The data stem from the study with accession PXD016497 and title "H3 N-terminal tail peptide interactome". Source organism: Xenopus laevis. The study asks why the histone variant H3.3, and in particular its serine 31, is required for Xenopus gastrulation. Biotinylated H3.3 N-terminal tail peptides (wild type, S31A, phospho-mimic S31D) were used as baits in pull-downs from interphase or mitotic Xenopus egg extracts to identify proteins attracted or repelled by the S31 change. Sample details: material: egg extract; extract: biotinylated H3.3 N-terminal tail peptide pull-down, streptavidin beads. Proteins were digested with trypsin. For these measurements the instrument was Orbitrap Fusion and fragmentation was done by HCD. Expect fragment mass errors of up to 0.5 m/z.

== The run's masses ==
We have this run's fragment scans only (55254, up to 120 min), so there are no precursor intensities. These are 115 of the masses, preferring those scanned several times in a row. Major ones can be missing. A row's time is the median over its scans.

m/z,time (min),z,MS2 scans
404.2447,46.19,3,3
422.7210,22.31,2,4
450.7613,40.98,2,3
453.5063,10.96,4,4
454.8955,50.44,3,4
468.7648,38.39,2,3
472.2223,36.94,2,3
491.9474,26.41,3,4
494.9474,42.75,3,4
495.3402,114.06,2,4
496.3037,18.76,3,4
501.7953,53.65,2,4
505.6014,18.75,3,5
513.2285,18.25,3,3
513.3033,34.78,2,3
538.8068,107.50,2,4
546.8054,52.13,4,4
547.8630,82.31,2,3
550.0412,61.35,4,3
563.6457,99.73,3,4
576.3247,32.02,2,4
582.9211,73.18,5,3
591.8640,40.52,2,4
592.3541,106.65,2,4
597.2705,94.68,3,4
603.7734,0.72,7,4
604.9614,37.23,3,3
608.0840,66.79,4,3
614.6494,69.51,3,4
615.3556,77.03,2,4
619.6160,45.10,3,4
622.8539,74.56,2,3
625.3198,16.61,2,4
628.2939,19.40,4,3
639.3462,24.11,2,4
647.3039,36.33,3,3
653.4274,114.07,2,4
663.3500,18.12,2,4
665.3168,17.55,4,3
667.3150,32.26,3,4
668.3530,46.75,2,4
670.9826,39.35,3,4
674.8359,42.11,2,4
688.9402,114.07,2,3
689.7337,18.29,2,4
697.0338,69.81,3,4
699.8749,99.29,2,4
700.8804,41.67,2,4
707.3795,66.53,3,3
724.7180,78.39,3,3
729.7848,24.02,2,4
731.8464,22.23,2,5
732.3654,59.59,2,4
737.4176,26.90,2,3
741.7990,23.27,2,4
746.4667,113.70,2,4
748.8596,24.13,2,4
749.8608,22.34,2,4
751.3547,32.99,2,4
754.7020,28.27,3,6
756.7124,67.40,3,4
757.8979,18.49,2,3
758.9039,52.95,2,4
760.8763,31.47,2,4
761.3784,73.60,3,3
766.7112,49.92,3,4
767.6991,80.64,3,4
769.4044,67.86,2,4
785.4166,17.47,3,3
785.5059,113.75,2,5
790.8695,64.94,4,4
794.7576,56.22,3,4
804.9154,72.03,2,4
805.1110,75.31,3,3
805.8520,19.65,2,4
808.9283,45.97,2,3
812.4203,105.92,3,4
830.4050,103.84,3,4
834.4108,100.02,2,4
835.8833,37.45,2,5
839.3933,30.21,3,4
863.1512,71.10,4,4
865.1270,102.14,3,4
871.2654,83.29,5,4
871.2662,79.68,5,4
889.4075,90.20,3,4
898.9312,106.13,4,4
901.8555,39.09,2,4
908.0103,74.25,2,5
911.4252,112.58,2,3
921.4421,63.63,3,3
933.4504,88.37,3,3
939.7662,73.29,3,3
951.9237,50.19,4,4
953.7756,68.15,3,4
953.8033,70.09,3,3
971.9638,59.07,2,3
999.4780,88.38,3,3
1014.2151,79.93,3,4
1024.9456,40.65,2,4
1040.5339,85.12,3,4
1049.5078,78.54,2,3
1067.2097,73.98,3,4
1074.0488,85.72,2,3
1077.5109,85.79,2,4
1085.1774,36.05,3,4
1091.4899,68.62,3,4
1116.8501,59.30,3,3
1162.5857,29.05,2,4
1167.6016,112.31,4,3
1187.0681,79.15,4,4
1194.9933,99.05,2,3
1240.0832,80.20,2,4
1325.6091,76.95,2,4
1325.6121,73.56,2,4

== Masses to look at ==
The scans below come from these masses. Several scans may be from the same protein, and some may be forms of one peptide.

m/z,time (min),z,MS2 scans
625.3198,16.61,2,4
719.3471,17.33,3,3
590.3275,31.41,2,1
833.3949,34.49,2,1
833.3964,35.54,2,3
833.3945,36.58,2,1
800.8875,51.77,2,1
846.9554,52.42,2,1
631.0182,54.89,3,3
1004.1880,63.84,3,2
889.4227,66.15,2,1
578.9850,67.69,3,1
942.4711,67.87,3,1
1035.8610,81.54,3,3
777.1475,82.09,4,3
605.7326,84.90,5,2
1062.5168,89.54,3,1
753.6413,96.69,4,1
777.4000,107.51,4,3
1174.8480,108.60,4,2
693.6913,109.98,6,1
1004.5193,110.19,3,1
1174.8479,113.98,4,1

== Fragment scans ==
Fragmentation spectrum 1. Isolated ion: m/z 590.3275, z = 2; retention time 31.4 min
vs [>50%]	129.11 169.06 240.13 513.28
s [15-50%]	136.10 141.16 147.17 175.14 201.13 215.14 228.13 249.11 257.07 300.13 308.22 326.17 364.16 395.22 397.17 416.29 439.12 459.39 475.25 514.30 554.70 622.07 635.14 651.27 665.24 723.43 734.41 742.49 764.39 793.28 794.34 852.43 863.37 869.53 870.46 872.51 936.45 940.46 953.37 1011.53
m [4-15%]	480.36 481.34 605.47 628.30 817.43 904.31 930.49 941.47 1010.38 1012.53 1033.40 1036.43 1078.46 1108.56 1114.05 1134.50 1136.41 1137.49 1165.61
Assignment: APAAQLDPQLR
How sure: 99%
Ion assignments: 175.14 [y1], 416.29 [y3], 513.28 [y4], 628.30 [y5], 869.53 [y7], 940.46 [y8], 1011.53 [y9], 1108.56 [y10], 554.70 [y10++], 169.06 [b2], 240.13 [b3], 439.12 [b5], 764.39 [b8], 852.43 [y7-NH3], 141.16 [a2], 514.30 [y4 13C], 870.46 [y7 13C], 941.47 [y8 13C], 1012.53 [y9 13C]

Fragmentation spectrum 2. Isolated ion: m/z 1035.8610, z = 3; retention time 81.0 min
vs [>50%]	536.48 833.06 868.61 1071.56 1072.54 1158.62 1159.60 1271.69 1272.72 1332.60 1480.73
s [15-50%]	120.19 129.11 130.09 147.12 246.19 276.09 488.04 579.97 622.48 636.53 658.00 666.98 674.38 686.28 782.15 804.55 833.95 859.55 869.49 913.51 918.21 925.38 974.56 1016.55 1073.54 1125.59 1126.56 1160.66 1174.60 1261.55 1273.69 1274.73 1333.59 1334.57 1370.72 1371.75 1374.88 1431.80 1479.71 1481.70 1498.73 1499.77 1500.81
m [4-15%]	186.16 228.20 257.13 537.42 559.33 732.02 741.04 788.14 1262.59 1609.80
Assignment: SGEGMGIRLDSASAFQGAVISPHYDSLLVK
How sure: 99%
Ion assignments: 147.12 [y1], 246.19 [y2], 559.33 [y5], 674.38 [y6], 974.56 [y8], 488.04 [y8++], 1071.56 [y9], 536.48 [y9++], 1158.62 [y10], 579.97 [y10++], 1271.69 [y11], 636.53 [y11++], 1370.72 [y12], 1498.73 [y14], 1016.55 [b10], 1174.60 [b12], 1261.55 [b13], 1332.60 [b14], 666.98 [b14++], 1479.71 [b15], 804.55 [b16++], 833.06 [b17++], 868.61 [b18++], 918.21 [b19++], 129.11 [y1-H2O], 130.09 [y1-NH3], 228.20 [y2-H2O], 1609.80 [y15-NH3], 859.55 [b18-H2O++], 120.19 [imm. F], 1072.54 [y9 13C], 1262.59 [b13 13C], 1272.72 [y11 13C], 1333.59 [b14 13C], 1371.75 [y12 13C], 1499.77 [y14 13C]

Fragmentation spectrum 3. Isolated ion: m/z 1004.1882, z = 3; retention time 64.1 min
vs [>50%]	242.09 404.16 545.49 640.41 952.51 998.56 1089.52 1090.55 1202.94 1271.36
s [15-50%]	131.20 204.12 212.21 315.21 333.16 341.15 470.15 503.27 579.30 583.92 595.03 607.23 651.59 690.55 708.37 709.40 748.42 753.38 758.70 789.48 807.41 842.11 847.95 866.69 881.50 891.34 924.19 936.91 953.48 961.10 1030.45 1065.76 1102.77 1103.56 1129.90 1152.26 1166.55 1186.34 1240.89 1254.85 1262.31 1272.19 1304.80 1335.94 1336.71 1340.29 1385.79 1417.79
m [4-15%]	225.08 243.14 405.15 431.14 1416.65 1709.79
Assignment: LQVEHTVTEEITDVDLVHAQIHVAEGK
How sure: 99%
Ion assignments: 204.12 [y2], 333.16 [y3], 404.16 [y4], 503.27 [y5], 640.41 [y6], 753.38 [y7], 881.50 [y8], 952.51 [y9], 1089.52 [y10], 545.49 [y10++], 595.03 [y11++], 651.59 [y12++], 1416.65 [y13], 758.70 [y14++], 866.69 [y16++], 1102.77 [y20++], 1152.26 [y21++], 1202.94 [y22++], 1271.36 [y23++], 847.95 [y23+++], 1335.94 [y24++], 924.19 [y25+++], 242.09 [b2], 341.15 [b3], 470.15 [b4], 607.23 [b5], 708.37 [b6], 807.41 [b7], 1166.55 [b10], 583.92 [b10++], 748.42 [b13++], 1709.79 [b15], 1030.45 [b18++], 1065.76 [b19++], 1129.90 [b20++], 1186.34 [b21++], 1254.85 [b22++], 936.91 [b25+++], 315.21 [y3-H2O], 1262.31 [y23-H2O++], 225.08 [b2-NH3], 579.30 [a5], 998.56 [p-H2O+++], 405.15 [y4 13C], 709.40 [b6 13C], 953.48 [y9 13C], 1090.55 [y10 13C]

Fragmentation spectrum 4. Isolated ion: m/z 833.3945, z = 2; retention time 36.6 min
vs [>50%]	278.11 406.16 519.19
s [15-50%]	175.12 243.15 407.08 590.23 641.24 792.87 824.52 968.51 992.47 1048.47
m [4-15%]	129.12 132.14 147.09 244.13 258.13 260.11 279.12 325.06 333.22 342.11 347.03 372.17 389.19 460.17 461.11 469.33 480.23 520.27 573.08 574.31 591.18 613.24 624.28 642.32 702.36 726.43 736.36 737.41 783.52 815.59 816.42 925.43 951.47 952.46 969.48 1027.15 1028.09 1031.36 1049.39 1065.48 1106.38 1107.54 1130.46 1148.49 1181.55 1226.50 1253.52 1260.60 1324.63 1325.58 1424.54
Assignment: QENIRINGC(+47.98)AIQCR
How sure: 85%
Ion assignments: 175.12 [y1], 278.11 [y2], 406.16 [y3], 519.19 [y4], 590.23 [y5], 1181.55 [y10], 258.13 [b2], 372.17 [b3], 641.24 [b5], 925.43 [b8], 1260.60 [b11], 260.11 [y2-H2O], 389.19 [y3-NH3], 624.28 [b5-NH3], 736.36 [b6-H2O], 1130.46 [b10-NH3], 613.24 [a5], 726.43 [a6], 1048.47 [a9], 824.52 [p-H2O++], 407.08 [y3 13C], 520.27 [y4 13C], 591.18 [y5 13C], 642.32 [b5 13C]

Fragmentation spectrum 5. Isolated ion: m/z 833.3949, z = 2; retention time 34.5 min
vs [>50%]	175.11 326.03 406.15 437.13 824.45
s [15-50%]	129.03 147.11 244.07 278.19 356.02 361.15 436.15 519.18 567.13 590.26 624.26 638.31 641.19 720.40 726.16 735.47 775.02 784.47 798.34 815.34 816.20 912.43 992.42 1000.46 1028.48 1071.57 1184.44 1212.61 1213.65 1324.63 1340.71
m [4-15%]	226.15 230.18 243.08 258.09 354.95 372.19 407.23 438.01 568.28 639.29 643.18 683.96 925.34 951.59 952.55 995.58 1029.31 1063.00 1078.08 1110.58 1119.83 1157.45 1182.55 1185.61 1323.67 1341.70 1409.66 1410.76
Same precursor as scan 4, but 2 min earlier. A modification may sit on another residue here, which would move the fragments between the two sites. Shared peaks include that scan's b2, b3, b5, b8 and y1.
Assignment: QENIRINGCAIQC(+47.98)R
How sure: 90%
Ion assignments: 175.11 [y1], 326.03 [y2], 567.13 [y4], 638.31 [y5], 798.34 [y7], 912.43 [y8], 258.09 [b2], 372.19 [b3], 641.19 [b5], 925.34 [b8], 1028.48 [b9], 1212.61 [b11], 1340.71 [b12], 436.15 [y3-H2O], 437.13 [y3-NH3], 624.26 [b5-NH3], 1323.67 [b12-NH3], 230.18 [a2], 1000.46 [a9], 1071.57 [a10], 824.45 [p-H2O++], 438.01 [y3-NH3 13C], 568.28 [y4 13C], 639.29 [y5 13C], 1029.31 [b9 13C], 1213.65 [b11 13C], 1341.70 [b12 13C]

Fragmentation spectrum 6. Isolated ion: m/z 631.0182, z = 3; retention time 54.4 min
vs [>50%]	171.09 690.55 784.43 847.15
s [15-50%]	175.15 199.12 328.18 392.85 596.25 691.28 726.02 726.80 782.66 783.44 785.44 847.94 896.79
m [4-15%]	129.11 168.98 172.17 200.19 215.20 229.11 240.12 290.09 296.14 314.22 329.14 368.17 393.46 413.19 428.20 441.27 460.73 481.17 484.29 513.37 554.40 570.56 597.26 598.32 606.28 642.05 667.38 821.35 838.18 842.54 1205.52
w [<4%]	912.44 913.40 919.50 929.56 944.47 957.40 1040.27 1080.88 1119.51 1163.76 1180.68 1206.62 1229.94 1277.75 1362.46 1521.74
Assignment: VVEIAPAAQLDPQLRDR
How sure: 99%
Ion assignments: 175.15 [y1], 290.09 [y2], 784.43 [y6], 392.85 [y6++], 606.28 [y10++], 642.05 [y11++], 690.55 [y12++], 460.73 [y12+++], 726.02 [y13++], 782.66 [y14++], 847.15 [y15++], 896.79 [y16++], 199.12 [b2], 328.18 [b3], 441.27 [b4], 554.40 [b11++], 838.18 [y15-H2O++], 171.09 [a2], 785.44 [y6 13C]

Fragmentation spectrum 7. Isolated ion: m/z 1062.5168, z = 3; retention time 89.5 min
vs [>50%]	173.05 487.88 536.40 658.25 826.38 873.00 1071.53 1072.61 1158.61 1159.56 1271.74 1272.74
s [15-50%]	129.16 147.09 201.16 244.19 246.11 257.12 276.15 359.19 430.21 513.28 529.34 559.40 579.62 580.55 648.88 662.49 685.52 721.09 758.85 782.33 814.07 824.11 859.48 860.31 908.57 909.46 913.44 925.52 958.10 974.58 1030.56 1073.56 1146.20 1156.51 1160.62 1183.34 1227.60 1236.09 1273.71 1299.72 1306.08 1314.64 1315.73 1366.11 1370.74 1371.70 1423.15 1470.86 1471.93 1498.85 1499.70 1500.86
Assignment: S(+79.97)GEGMGIRLDSASAFQGAVISPHYDSLLVK
How sure: 40%
Other candidates: SGEGMGIRLDS(+79.97)ASAFQGAVISPHYDSLLVK (confidence 20%); SGEGMGIRLDSAS(+79.97)AFQGAVISPHYDSLLVK (confidence 10%)
Ion assignments (best match): 147.09 [y1], 246.11 [y2], 359.19 [y3], 559.40 [y5], 974.58 [y8], 487.88 [y8++], 1071.53 [y9], 536.40 [y9++], 1158.61 [y10], 1271.74 [y11], 1370.74 [y12], 1498.85 [y14], 814.07 [y15++], 1159.56 [y22++], 1183.34 [b11], 873.00 [b17++], 908.57 [b18++], 958.10 [b19++], 1470.86 [b28++], 1156.51 [b12-H3PO4], 824.11 [b17-H3PO4++], 859.48 [b18-H3PO4++], 1072.61 [y9 13C], 1371.70 [y12 13C]

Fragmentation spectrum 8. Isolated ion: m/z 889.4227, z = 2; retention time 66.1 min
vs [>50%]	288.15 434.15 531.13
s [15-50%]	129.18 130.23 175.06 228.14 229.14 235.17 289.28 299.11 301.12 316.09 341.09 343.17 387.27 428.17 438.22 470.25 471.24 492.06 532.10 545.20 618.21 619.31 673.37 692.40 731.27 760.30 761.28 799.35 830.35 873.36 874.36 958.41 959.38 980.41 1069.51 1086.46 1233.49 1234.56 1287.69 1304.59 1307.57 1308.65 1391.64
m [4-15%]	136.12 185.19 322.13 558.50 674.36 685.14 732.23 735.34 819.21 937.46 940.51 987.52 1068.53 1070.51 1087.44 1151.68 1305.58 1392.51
Assignment: LDSASAFQGAVISPHYD
How sure: 99%
Ion assignments: 434.15 [y3], 531.13 [y4], 618.21 [y5], 731.27 [y6], 830.35 [y7], 958.41 [y9], 1086.46 [y10], 1233.49 [y11], 1304.59 [y12], 1391.64 [y13], 229.14 [b2], 316.09 [b3], 387.27 [b4], 545.20 [b6], 692.40 [b7], 299.11 [b3-NH3], 288.15 [a3], 136.12 [imm. Y], 532.10 [y4 13C], 619.31 [y5 13C], 732.23 [y6 13C], 1087.44 [y10 13C], 1234.56 [y11 13C], 1305.58 [y12 13C], 1392.51 [y13 13C]

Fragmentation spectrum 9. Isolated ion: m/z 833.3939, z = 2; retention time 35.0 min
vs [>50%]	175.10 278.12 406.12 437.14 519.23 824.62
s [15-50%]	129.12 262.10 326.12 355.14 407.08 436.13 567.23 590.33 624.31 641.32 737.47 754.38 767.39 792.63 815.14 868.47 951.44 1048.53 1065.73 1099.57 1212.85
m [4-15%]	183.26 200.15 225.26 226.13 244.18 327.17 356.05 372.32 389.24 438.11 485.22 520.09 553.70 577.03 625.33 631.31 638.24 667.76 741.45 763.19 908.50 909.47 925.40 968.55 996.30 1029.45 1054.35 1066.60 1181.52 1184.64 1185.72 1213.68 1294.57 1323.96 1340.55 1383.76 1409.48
Same precursor as scan 4, but 2 min earlier. A modification may sit on another residue here, which would move the fragments between the two sites. The peaks in common include scan 4's b5, b8, y1 and y10.
Assignment: QENIRINGCAIQC(+47.98)R
How sure: 60%
Other candidates: QENIRINGC(+47.98)AIQCR (confidence 25%)
Ion assignments (best match): 175.10 [y1], 326.12 [y2], 567.23 [y4], 638.24 [y5], 1181.52 [y10], 1294.57 [y11], 485.22 [b4], 641.32 [b5], 754.38 [b6], 868.47 [b7], 925.40 [b8], 1099.57 [b10], 1340.55 [b12], 436.13 [y3-H2O], 437.14 [y3-NH3], 355.14 [b3-NH3], 624.31 [b5-NH3], 737.47 [b6-NH3], 908.50 [b8-NH3], 1184.64 [a11], 824.62 [p-H2O++], 438.11 [y3-NH3 13C], 625.33 [b5-NH3 13C], 909.47 [b8-NH3 13C]

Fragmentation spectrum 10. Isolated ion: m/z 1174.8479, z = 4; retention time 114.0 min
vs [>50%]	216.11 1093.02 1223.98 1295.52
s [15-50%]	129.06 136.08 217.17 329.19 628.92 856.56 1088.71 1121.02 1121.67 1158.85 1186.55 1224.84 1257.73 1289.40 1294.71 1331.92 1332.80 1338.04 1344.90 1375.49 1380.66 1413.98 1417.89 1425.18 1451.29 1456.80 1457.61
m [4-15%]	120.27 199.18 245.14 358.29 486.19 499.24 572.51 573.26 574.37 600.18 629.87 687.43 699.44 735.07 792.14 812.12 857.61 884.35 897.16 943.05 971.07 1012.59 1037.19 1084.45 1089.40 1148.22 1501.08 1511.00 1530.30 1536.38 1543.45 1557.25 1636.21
Assignment: TNIPFLQNVLNNNQFLHGTVDTQFIDENPDLFNLRPVQNR with an M+1 precursor
How sure: 55%
Other candidates: TNIPFLQNVLNNNQFLHGTVDTQFIDEN(+0.98)PDLFNLRPVQNR (confidence 5%)
Ion assignments (best match): 572.51 [y9++], 628.92 [y10++], 735.07 [y12++], 792.14 [y13++], 856.56 [y14++], 1158.85 [y19++], 1344.90 [y23++], 897.16 [y23+++], 1543.45 [y26++], 1148.22 [y29+++], 1223.98 [y31+++], 1294.71 [y33+++], 1456.80 [y37+++], 216.11 [b2], 329.19 [b3], 1557.25 [b27++], 499.24 [y4-NH3 or y8++], 120.27 [imm. F]

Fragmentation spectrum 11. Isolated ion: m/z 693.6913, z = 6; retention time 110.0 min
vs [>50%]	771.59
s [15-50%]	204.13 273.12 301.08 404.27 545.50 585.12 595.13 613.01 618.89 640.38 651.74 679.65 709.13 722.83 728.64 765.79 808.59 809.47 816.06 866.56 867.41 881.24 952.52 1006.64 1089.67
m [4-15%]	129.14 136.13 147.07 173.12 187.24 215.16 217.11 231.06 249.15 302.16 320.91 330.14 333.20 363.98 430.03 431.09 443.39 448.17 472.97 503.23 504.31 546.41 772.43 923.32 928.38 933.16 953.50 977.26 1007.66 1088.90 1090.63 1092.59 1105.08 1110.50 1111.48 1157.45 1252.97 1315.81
Assignment: HYFIEVNSRLQVEHTVTEEITDVDLVHAQIHVAEGK with an M+1 precursor
How sure: 75%
Other candidates: HYFIEVN(+0.98)SRLQVEHTVTEEITDVDLVHAQIHVAEGK (confidence 5%); HYFIEVNSRLQ(+0.98)VEHTVTEEITDVDLVHAQIHVAEGK (confidence 5%)
Ion assignments (best match): 147.07 [y1], 204.13 [y2], 333.20 [y3], 404.27 [y4], 503.23 [y5], 640.38 [y6], 320.91 [y6++], 952.52 [y9], 1089.67 [y10], 545.50 [y10++], 595.13 [y11++], 709.13 [y13++], 816.06 [y15++], 866.56 [y16++], 923.32 [y17++], 301.08 [b2], 448.17 [b3], 808.59 [b13++], 977.26 [b16++], 728.64 [b18+++], 771.59 [b19+++], 129.14 [y1-H2O], 273.12 [a2], 881.24 [y8 or b22+++], 136.13 [imm. Y], 953.50 [y9 13C], 1090.63 [y10 13C]

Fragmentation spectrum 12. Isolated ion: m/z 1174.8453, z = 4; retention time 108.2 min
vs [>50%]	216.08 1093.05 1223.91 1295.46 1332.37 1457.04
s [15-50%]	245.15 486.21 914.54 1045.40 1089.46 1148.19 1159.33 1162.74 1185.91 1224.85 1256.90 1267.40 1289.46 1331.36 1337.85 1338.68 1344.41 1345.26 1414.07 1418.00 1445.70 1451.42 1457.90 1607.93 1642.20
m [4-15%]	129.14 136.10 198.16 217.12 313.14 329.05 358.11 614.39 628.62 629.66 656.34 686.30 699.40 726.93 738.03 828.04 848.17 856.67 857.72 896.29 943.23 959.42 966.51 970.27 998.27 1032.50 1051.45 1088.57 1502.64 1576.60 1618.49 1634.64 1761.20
Assignment: TNIPFLQNVLNNNQFLHGTVDTQFIDENPDLFNLRPVQN(+0.98)R
How sure: 45%
Other candidates: TNIPFLQNVLNNNQFLHGTVDTQFIDENPDLFNLRPVQ(+0.98)NR (confidence 30%); TNIPFLQNVLNNNQFLHGTVDTQFIDEN(+0.98)PDLFNLRPVQNR (confidence 5%)
Ion assignments (best match): 614.39 [y5], 629.66 [y10++], 914.54 [y15++], 1159.33 [y19++], 1414.07 [y24++], 1607.93 [y27++], 1223.91 [y31+++], 1295.46 [y33+++], 1337.85 [y34+++], 1457.04 [y37+++], 216.08 [b2], 329.05 [b3], 686.30 [b6], 848.17 [y14-H2O++], 198.16 [b2-H2O]

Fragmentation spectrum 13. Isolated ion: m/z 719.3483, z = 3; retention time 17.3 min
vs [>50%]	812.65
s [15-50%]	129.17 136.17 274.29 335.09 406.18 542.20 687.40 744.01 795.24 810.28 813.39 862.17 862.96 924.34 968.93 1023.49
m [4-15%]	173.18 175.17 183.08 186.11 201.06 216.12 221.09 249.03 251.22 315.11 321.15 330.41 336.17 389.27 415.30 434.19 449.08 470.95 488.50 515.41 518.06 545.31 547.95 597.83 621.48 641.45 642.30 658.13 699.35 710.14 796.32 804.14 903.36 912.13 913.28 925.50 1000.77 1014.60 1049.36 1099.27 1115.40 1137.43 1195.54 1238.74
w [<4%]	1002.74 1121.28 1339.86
Assignment: YGNVVHLYERDC(+47.98)SIQRR
How sure: 90%
Ion assignments: 175.17 [y1], 330.41 [y5++], 810.28 [y6], 687.40 [y10++], 744.01 [y11++], 812.65 [y12++], 542.20 [y12+++], 862.17 [y13++], 968.93 [y15++], 221.09 [b2], 335.09 [b3], 434.19 [b4], 641.45 [y5-H2O], 406.18 [a4 or y6++], 642.30 [y5-NH3 or a6], 136.17 [imm. Y]

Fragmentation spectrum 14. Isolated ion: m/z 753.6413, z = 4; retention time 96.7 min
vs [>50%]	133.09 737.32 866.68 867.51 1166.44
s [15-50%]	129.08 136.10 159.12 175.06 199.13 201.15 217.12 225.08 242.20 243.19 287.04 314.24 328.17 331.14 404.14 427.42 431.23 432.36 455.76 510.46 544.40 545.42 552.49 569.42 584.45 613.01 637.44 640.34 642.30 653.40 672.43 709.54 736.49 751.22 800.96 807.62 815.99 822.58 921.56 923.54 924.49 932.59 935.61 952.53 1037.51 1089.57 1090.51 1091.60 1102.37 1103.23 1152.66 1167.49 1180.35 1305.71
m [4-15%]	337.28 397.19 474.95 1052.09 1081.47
Assignment: LQVEHTVTEEITDVDLVHAQIHVAEGK with an M+1 precursor
How sure: 80%
Ion assignments: 404.14 [y4], 640.34 [y6], 952.53 [y9], 1089.57 [y10], 545.42 [y10++], 815.99 [y15++], 544.40 [y15+++], 866.68 [y16++], 1052.09 [y19++], 1102.37 [y20++], 242.20 [b2], 1037.51 [b9], 1166.44 [b10], 129.08 [y1-H2O], 225.08 [b2-NH3], 1167.49 [b10 13C]

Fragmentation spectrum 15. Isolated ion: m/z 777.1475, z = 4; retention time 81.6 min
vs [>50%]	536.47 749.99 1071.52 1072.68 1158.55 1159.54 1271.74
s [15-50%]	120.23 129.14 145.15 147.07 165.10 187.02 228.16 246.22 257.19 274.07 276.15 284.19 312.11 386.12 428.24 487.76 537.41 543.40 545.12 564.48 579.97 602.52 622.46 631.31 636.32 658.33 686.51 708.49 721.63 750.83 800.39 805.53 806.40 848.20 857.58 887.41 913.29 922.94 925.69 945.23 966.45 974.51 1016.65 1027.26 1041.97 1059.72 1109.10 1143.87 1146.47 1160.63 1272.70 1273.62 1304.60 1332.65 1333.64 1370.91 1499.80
The same neutral mass as scan 2, at another charge. The peaks in common include that scan's y8++, y9, y9++, y10, y10++, y11, y11++ and y12.
Assignment: SGEGMGIRLDSASAFQGAVISPHYDSLLVK
How sure: 99%
Ion assignments: 147.07 [y1], 246.22 [y2], 487.76 [y8++], 1071.52 [y9], 536.47 [y9++], 1158.55 [y10], 579.97 [y10++], 1271.74 [y11], 636.32 [y11++], 1370.91 [y12], 721.63 [y13++], 749.99 [y14++], 887.41 [y16++], 922.94 [y17++], 966.45 [y18++], 1159.54 [y22++], 945.23 [y27+++], 145.15 [b2], 274.07 [b3], 1016.65 [b10], 631.31 [b13++], 1332.65 [b14], 129.14 [y1-H2O], 228.16 [y2-H2O], 1304.60 [a14], 543.40 [y15+++ or b11-H2O++], 974.51 [y8 or b20++], 120.23 [imm. F], 1072.68 [y9 13C], 1272.70 [y11 13C], 1333.64 [b14 13C]

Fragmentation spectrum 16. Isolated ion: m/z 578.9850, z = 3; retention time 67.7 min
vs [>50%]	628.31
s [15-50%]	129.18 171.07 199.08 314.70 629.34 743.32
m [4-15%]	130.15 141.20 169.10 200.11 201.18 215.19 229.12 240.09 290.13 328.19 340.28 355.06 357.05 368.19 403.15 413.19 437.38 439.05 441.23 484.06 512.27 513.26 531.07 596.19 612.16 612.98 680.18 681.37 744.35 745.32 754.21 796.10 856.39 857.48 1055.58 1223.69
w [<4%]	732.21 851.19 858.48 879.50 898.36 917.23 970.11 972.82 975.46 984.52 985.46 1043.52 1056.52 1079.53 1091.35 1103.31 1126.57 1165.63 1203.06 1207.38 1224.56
Against scan 6, this peptide measures about 156.10 Da lighter. The peaks in common include that scan's b2, b3 and b4. Shifted by that mass, divided by the ion's charge: that scan's y6 to 628.31 (y5 here), y6++ to 314.70 (y5++ here).
Assignment: VVEIAPAAQLDPQLRD
How sure: 99%
Ion assignments: 290.13 [y2], 403.15 [y3], 628.31 [y5], 314.70 [y5++], 743.32 [y6], 856.39 [y7], 984.52 [y8], 1055.58 [y9], 1126.57 [y10], 1223.69 [y11], 199.08 [b2], 328.19 [b3], 441.23 [b4], 512.27 [b5], 879.50 [b9], 171.07 [a2], 413.19 [a4], 629.34 [y5 13C], 744.35 [y6 13C], 857.48 [y7 13C], 985.46 [y8 13C], 1056.52 [y9 13C], 1224.56 [y11 13C]

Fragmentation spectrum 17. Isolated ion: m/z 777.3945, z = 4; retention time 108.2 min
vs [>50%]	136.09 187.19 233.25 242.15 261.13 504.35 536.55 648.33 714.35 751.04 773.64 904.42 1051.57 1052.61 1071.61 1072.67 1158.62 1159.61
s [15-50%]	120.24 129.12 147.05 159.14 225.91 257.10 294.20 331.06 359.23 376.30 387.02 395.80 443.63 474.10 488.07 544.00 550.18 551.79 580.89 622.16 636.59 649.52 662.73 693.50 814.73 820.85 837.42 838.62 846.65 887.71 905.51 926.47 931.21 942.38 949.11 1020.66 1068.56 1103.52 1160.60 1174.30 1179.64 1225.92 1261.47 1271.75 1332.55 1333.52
Compared with scan 2, this peptide measures about 0.99 Da heavier. Shared peaks include that scan's b13, b14, y1, y9, y10 and y11.
Assignment: SGEGMGIRLDSASAFQ(+0.98)GAVISPHYDSLLVK
How sure: 65%
Other candidates: SGEGMGIRLDSASAFQGAVISPHYDSLLVK with an M+1 precursor (confidence 15%)
Ion assignments (best match): 147.05 [y1], 359.23 [y3], 837.42 [y7], 1071.61 [y9], 1158.62 [y10], 1271.75 [y11], 814.73 [y15++], 926.47 [y26+++], 331.06 [b4], 1261.47 [b13], 1332.55 [b14], 129.12 [y1-H2O], 1103.52 [b11 or y21++], 120.24 [imm. F], 136.09 [imm. Y], 1159.61 [y10 13C]

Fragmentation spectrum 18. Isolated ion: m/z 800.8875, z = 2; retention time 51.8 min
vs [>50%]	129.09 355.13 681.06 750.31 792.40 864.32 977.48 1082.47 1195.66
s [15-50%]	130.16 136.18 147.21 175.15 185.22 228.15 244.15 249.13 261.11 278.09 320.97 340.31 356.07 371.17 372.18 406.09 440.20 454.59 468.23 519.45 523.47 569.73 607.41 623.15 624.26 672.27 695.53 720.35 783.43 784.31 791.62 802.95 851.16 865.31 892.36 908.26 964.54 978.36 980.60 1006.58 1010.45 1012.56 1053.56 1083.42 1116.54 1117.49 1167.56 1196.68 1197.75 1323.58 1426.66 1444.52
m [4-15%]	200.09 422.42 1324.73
Against scan 4, the neutral mass is about 65.01 Da lighter. Recurring here: scan 4's y1, y2 and y3. Moved by the same mass: scan 4's b11 to 1195.66.
Assignment: (-17.03)-QENIRINGCAIQCR
How sure: 99%
Ion assignments: 175.15 [y1], 278.09 [y2], 406.09 [y3], 750.31 [y7], 864.32 [y8], 977.48 [y9], 681.06 [y12++], 355.13 [b3], 468.23 [b4], 624.26 [b5], 1082.47 [b10], 1195.66 [b11], 1323.58 [b12], 1426.66 [b13], 261.11 [y2-NH3], 1116.54 [y10-NH3], 607.41 [b5-NH3], 720.35 [b6-NH3], 440.20 [a4], 1167.56 [a11], 791.62 [p-H2O++], 356.07 [b3 13C], 865.31 [y8 13C], 978.36 [y9 13C], 1083.42 [b10 13C], 1117.49 [y10-NH3 13C], 1196.68 [b11 13C], 1324.73 [b12 13C]

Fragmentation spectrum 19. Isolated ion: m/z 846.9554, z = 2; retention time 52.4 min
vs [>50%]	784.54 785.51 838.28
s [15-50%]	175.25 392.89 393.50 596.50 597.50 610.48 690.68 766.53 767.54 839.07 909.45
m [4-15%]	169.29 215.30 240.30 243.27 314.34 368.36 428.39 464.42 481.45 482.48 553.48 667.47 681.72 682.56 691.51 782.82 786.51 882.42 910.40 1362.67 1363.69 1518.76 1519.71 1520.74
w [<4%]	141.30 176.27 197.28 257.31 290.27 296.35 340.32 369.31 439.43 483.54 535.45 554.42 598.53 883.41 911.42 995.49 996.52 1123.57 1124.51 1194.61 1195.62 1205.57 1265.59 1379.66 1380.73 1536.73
Compared with scan 6, this peptide measures about 198.14 Da lighter. Shared peaks include that scan's y1, y2, y6, y12++ and y14++. Moved by the same mass: scan 6's b4 to 243.27 (b2 here).
Assignment: EIAPAAQLDPQLRDR
How sure: 99%
Ion assignments: 175.25 [y1], 290.27 [y2], 784.54 [y6], 1379.66 [y12], 690.68 [y12++], 782.82 [y14++], 243.27 [b2], 314.34 [b3], 482.48 [b5], 553.48 [b6], 909.45 [b9], 1518.76 [b14], 428.39 [y3-H2O], 767.54 [y6-NH3], 882.42 [y7-NH3], 995.49 [y8-NH3], 1123.57 [y9-NH3], 1194.61 [y10-NH3], 1265.59 [y11-NH3], 1362.67 [y12-NH3], 296.35 [b3-H2O], 393.50 [b4-H2O], 464.42 [b5-H2O], 535.45 [b6-H2O], 215.30 [a2], 681.72 [y12-H2O++ or b7], 766.53 [y6-H2O or a8], 838.28 [p-H2O++], 554.42 [b6 13C], 785.51 [y6 13C], 883.41 [y7-NH3 13C], 910.40 [b9 13C], 1124.51 [y9-NH3 13C], 1195.62 [y10-NH3 13C], 1363.69 [y12-NH3 13C], 1519.71 [b14 13C]

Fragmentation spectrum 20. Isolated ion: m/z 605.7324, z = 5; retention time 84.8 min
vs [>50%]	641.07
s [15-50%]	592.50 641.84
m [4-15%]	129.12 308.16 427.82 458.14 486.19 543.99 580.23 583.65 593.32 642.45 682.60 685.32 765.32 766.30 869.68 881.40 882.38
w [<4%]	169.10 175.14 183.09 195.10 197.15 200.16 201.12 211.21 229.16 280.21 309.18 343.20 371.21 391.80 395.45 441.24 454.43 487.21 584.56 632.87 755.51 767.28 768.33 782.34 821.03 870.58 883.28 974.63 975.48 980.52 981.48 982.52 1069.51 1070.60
Assignment: AKPSSVDPVVPPIPMNDPPPGFRDILLR
How sure: 99%
Ion assignments: 175.14 [y1], 201.12 [y3++], 543.99 [y9++], 592.50 [y10++], 641.07 [y11++], 755.51 [y13++], 682.60 [y18+++], 200.16 [b2], 685.32 [b7], 343.20 [b7++], 782.34 [b8], 881.40 [b9], 441.24 [b9++], 980.52 [b10], 183.09 [b2-NH3], 765.32 [b8-NH3], 766.30 [b8-NH3 13C], 882.38 [b9 13C]

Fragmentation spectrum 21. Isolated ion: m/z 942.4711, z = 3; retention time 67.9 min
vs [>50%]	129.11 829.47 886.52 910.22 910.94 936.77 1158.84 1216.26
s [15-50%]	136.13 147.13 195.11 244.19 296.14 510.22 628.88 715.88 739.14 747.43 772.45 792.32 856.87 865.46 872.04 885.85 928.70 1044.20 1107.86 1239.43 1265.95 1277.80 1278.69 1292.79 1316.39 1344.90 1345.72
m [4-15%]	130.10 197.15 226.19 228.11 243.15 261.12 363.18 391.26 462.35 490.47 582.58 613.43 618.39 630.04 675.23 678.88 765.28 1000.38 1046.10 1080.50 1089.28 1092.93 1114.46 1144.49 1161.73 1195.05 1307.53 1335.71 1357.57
Assignment: HGTVDTQFIDENPDLFNLRPVQNR
How sure: 99%
Ion assignments: 613.43 [y5], 628.88 [y10++], 490.47 [y12+++], 792.32 [y13++], 856.87 [y14++], 1044.20 [y17++], 1158.84 [y19++], 1216.26 [y20++], 1265.95 [y21++], 1316.39 [y22++], 1344.90 [y23++], 195.11 [b2], 296.14 [b3], 510.22 [b5], 886.52 [b8], 1114.46 [b10], 1357.57 [b12], 865.46 [y7-NH3], 1335.71 [y23-H2O++], 739.14 [b7 or y18+++], 936.77 [p-H2O+++]

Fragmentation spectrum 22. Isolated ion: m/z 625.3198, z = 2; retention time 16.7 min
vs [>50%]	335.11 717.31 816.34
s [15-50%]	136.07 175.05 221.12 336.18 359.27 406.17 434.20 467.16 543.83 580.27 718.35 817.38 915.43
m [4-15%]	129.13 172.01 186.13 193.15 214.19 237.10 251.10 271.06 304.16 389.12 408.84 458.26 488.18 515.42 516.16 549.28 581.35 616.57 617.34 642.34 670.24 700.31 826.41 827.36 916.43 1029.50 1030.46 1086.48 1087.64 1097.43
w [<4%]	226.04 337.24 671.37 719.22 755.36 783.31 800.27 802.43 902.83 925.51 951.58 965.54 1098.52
Compared with scan 13, this peptide measures about 906.40 Da lighter. The peaks in common include scan 13's b2, b3, b4 and y1. Moved by the same mass, divided by the ion's charge: scan 13's y12++ to 359.27 (y5++ here), y13++ to 408.84 (y6++ here), y15++ to 515.42 (y8++ here).
Assignment: YGNVVHLYER
How sure: 99%
Ion assignments: 175.05 [y1], 304.16 [y2], 467.16 [y3], 580.27 [y4], 717.31 [y5], 359.27 [y5++], 816.34 [y6], 408.84 [y6++], 915.43 [y7], 458.26 [y7++], 1029.50 [y8], 515.42 [y8++], 1086.48 [y9], 543.83 [y9++], 221.12 [b2], 335.11 [b3], 434.20 [b4], 670.24 [b6], 783.31 [b7], 700.31 [y5-NH3], 516.16 [b5-NH3], 193.15 [a2], 406.17 [a4], 642.34 [a6], 755.36 [a7], 616.57 [p-H2O++], 581.35 [y4 13C], 671.37 [b6 13C], 718.35 [y5 13C], 817.38 [y6 13C], 916.43 [y7 13C], 1030.46 [y8 13C]

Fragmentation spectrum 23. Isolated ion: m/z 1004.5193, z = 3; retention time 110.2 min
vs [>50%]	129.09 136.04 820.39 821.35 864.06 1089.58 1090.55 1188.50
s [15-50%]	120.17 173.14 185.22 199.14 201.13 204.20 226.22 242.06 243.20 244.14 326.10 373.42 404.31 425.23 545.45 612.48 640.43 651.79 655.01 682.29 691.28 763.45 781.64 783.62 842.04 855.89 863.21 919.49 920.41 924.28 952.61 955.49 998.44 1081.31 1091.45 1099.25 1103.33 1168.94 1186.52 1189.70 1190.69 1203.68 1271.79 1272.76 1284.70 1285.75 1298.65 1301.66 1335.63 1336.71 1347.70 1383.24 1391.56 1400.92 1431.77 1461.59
Assignment: LQVEHTVTEEITDVDLVHAQIHVAEGK with an M+1 precursor
How sure: 35%
Other candidates: LQ(+0.98)VEHTVTEEITDVDLVHAQIHVAEGK (confidence 30%)
Ion assignments (best match): 204.20 [y2], 952.61 [y9], 1089.58 [y10], 545.45 [y10++], 1188.50 [y11], 1301.66 [y12], 651.79 [y12++], 1335.63 [y24++], 242.06 [b2], 855.89 [b15++], 1186.52 [b21++], 955.49 [b26+++], 129.09 [y1-H2O], 404.31 [y4 or b7++], 640.43 [y6 or b11++], 691.28 [b6-NH3 or b12++], 998.44 [p-H2O+++], 1090.55 [y10 13C]

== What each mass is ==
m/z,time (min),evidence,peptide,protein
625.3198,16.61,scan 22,YGNVVHLYER,Pyruvate carboxylase (A0A1L8GCZ4)
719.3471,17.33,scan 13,YGNVVHLYERDC(+47.98)SIQRR,Pyruvate carboxylase (A0A1L8GCZ4)
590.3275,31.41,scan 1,APAAQLDPQLR,Pyruvate carboxylase (A0A1L8GCZ4)
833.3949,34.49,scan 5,QENIRINGCAIQC(+47.98)R,Pyruvate carboxylase (A0A1L8GCZ4)
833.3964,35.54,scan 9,QENIRINGCAIQC(+47.98)R (site uncertain),Pyruvate carboxylase (A0A1L8GCZ4)
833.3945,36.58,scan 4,QENIRINGC(+47.98)AIQCR,Pyruvate carboxylase (A0A1L8GCZ4)
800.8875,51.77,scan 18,(-17.03)-QENIRINGCAIQCR,Pyruvate carboxylase (A0A1L8GCZ4)
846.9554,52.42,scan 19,EIAPAAQLDPQLRDR,Pyruvate carboxylase (A0A1L8GCZ4)
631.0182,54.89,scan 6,VVEIAPAAQLDPQLRDR,Pyruvate carboxylase (A0A1L8GCZ4)
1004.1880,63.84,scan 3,LQVEHTVTEEITDVDLVHAQIHVAEGK,Pyruvate carboxylase (A0A1L8GCZ4)
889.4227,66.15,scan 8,LDSASAFQGAVISPHYD,Pyruvate carboxylase (A0A1L8GCZ4)
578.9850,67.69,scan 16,VVEIAPAAQLDPQLRD,Pyruvate carboxylase (A0A1L8GCZ4)
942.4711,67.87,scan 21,HGTVDTQFIDENPDLFNLRPVQNR,Pyruvate carboxylase (A0A1L8GCZ4)
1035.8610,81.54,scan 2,SGEGMGIRLDSASAFQGAVISPHYDSLLVK,Pyruvate carboxylase (A0A1L8GCZ4)
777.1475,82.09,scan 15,SGEGMGIRLDSASAFQGAVISPHYDSLLVK,Pyruvate carboxylase (A0A1L8GCZ4)
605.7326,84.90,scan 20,AKPSSVDPVVPPIPMNDPPPGFRDILLR,Pyruvate carboxylase (A0A1L8GCZ4)
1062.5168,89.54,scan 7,S(+79.97)GEGMGIRLDSASAFQGAVISPHYDSLLVK (only a guess),"Pyruvate carboxylase (A0A1L8GCZ4), if the peptide is right"
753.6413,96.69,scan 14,LQVEHTVTEEITDVDLVHAQIHVAEGK with an M+1 precursor (uncertain),"Pyruvate carboxylase (A0A1L8GCZ4), if the peptide is right"
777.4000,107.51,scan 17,SGEGMGIRLDSASAFQ(+0.98)GAVISPHYDSLLVK (uncertain),"Pyruvate carboxylase (A0A1L8GCZ4), if the peptide is right"
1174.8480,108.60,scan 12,TNIPFLQNVLNNNQFLHGTVDTQFIDENPDLFNLRPVQN(+0.98)R (only a guess),"Pyruvate carboxylase (A0A1L8GCZ4), if the peptide is right"
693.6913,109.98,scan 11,HYFIEVNSRLQVEHTVTEEITDVDLVHAQIHVAEGK with an M+1 precursor (modification uncertain),Pyruvate carboxylase (A0A1L8GCZ4)
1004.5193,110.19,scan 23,LQVEHTVTEEITDVDLVHAQIHVAEGK with an M+1 precursor (only a guess),"Pyruvate carboxylase (A0A1L8GCZ4), if the peptide is right"
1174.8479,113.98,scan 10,TNIPFLQNVLNNNQFLHGTVDTQFIDENPDLFNLRPVQNR with an M+1 precursor (uncertain),"Pyruvate carboxylase (A0A1L8GCZ4), if the peptide is right"

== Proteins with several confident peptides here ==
- Scans 1, 2, 3, 4, 5, 6, 8, 9, 11, 13, 15, 16, 18, 19, 20, 21 and 22: 13 peptides of Pyruvate carboxylase (LOC108715122, A0A1L8GCZ4). These scans cover residues 254-270, 274-290, 320-355, 364-377, 399-428, 473-496 and 520-547 of its 1177 residues. Scans 7, 10, 12, 14, 17 and 23 may belong here too.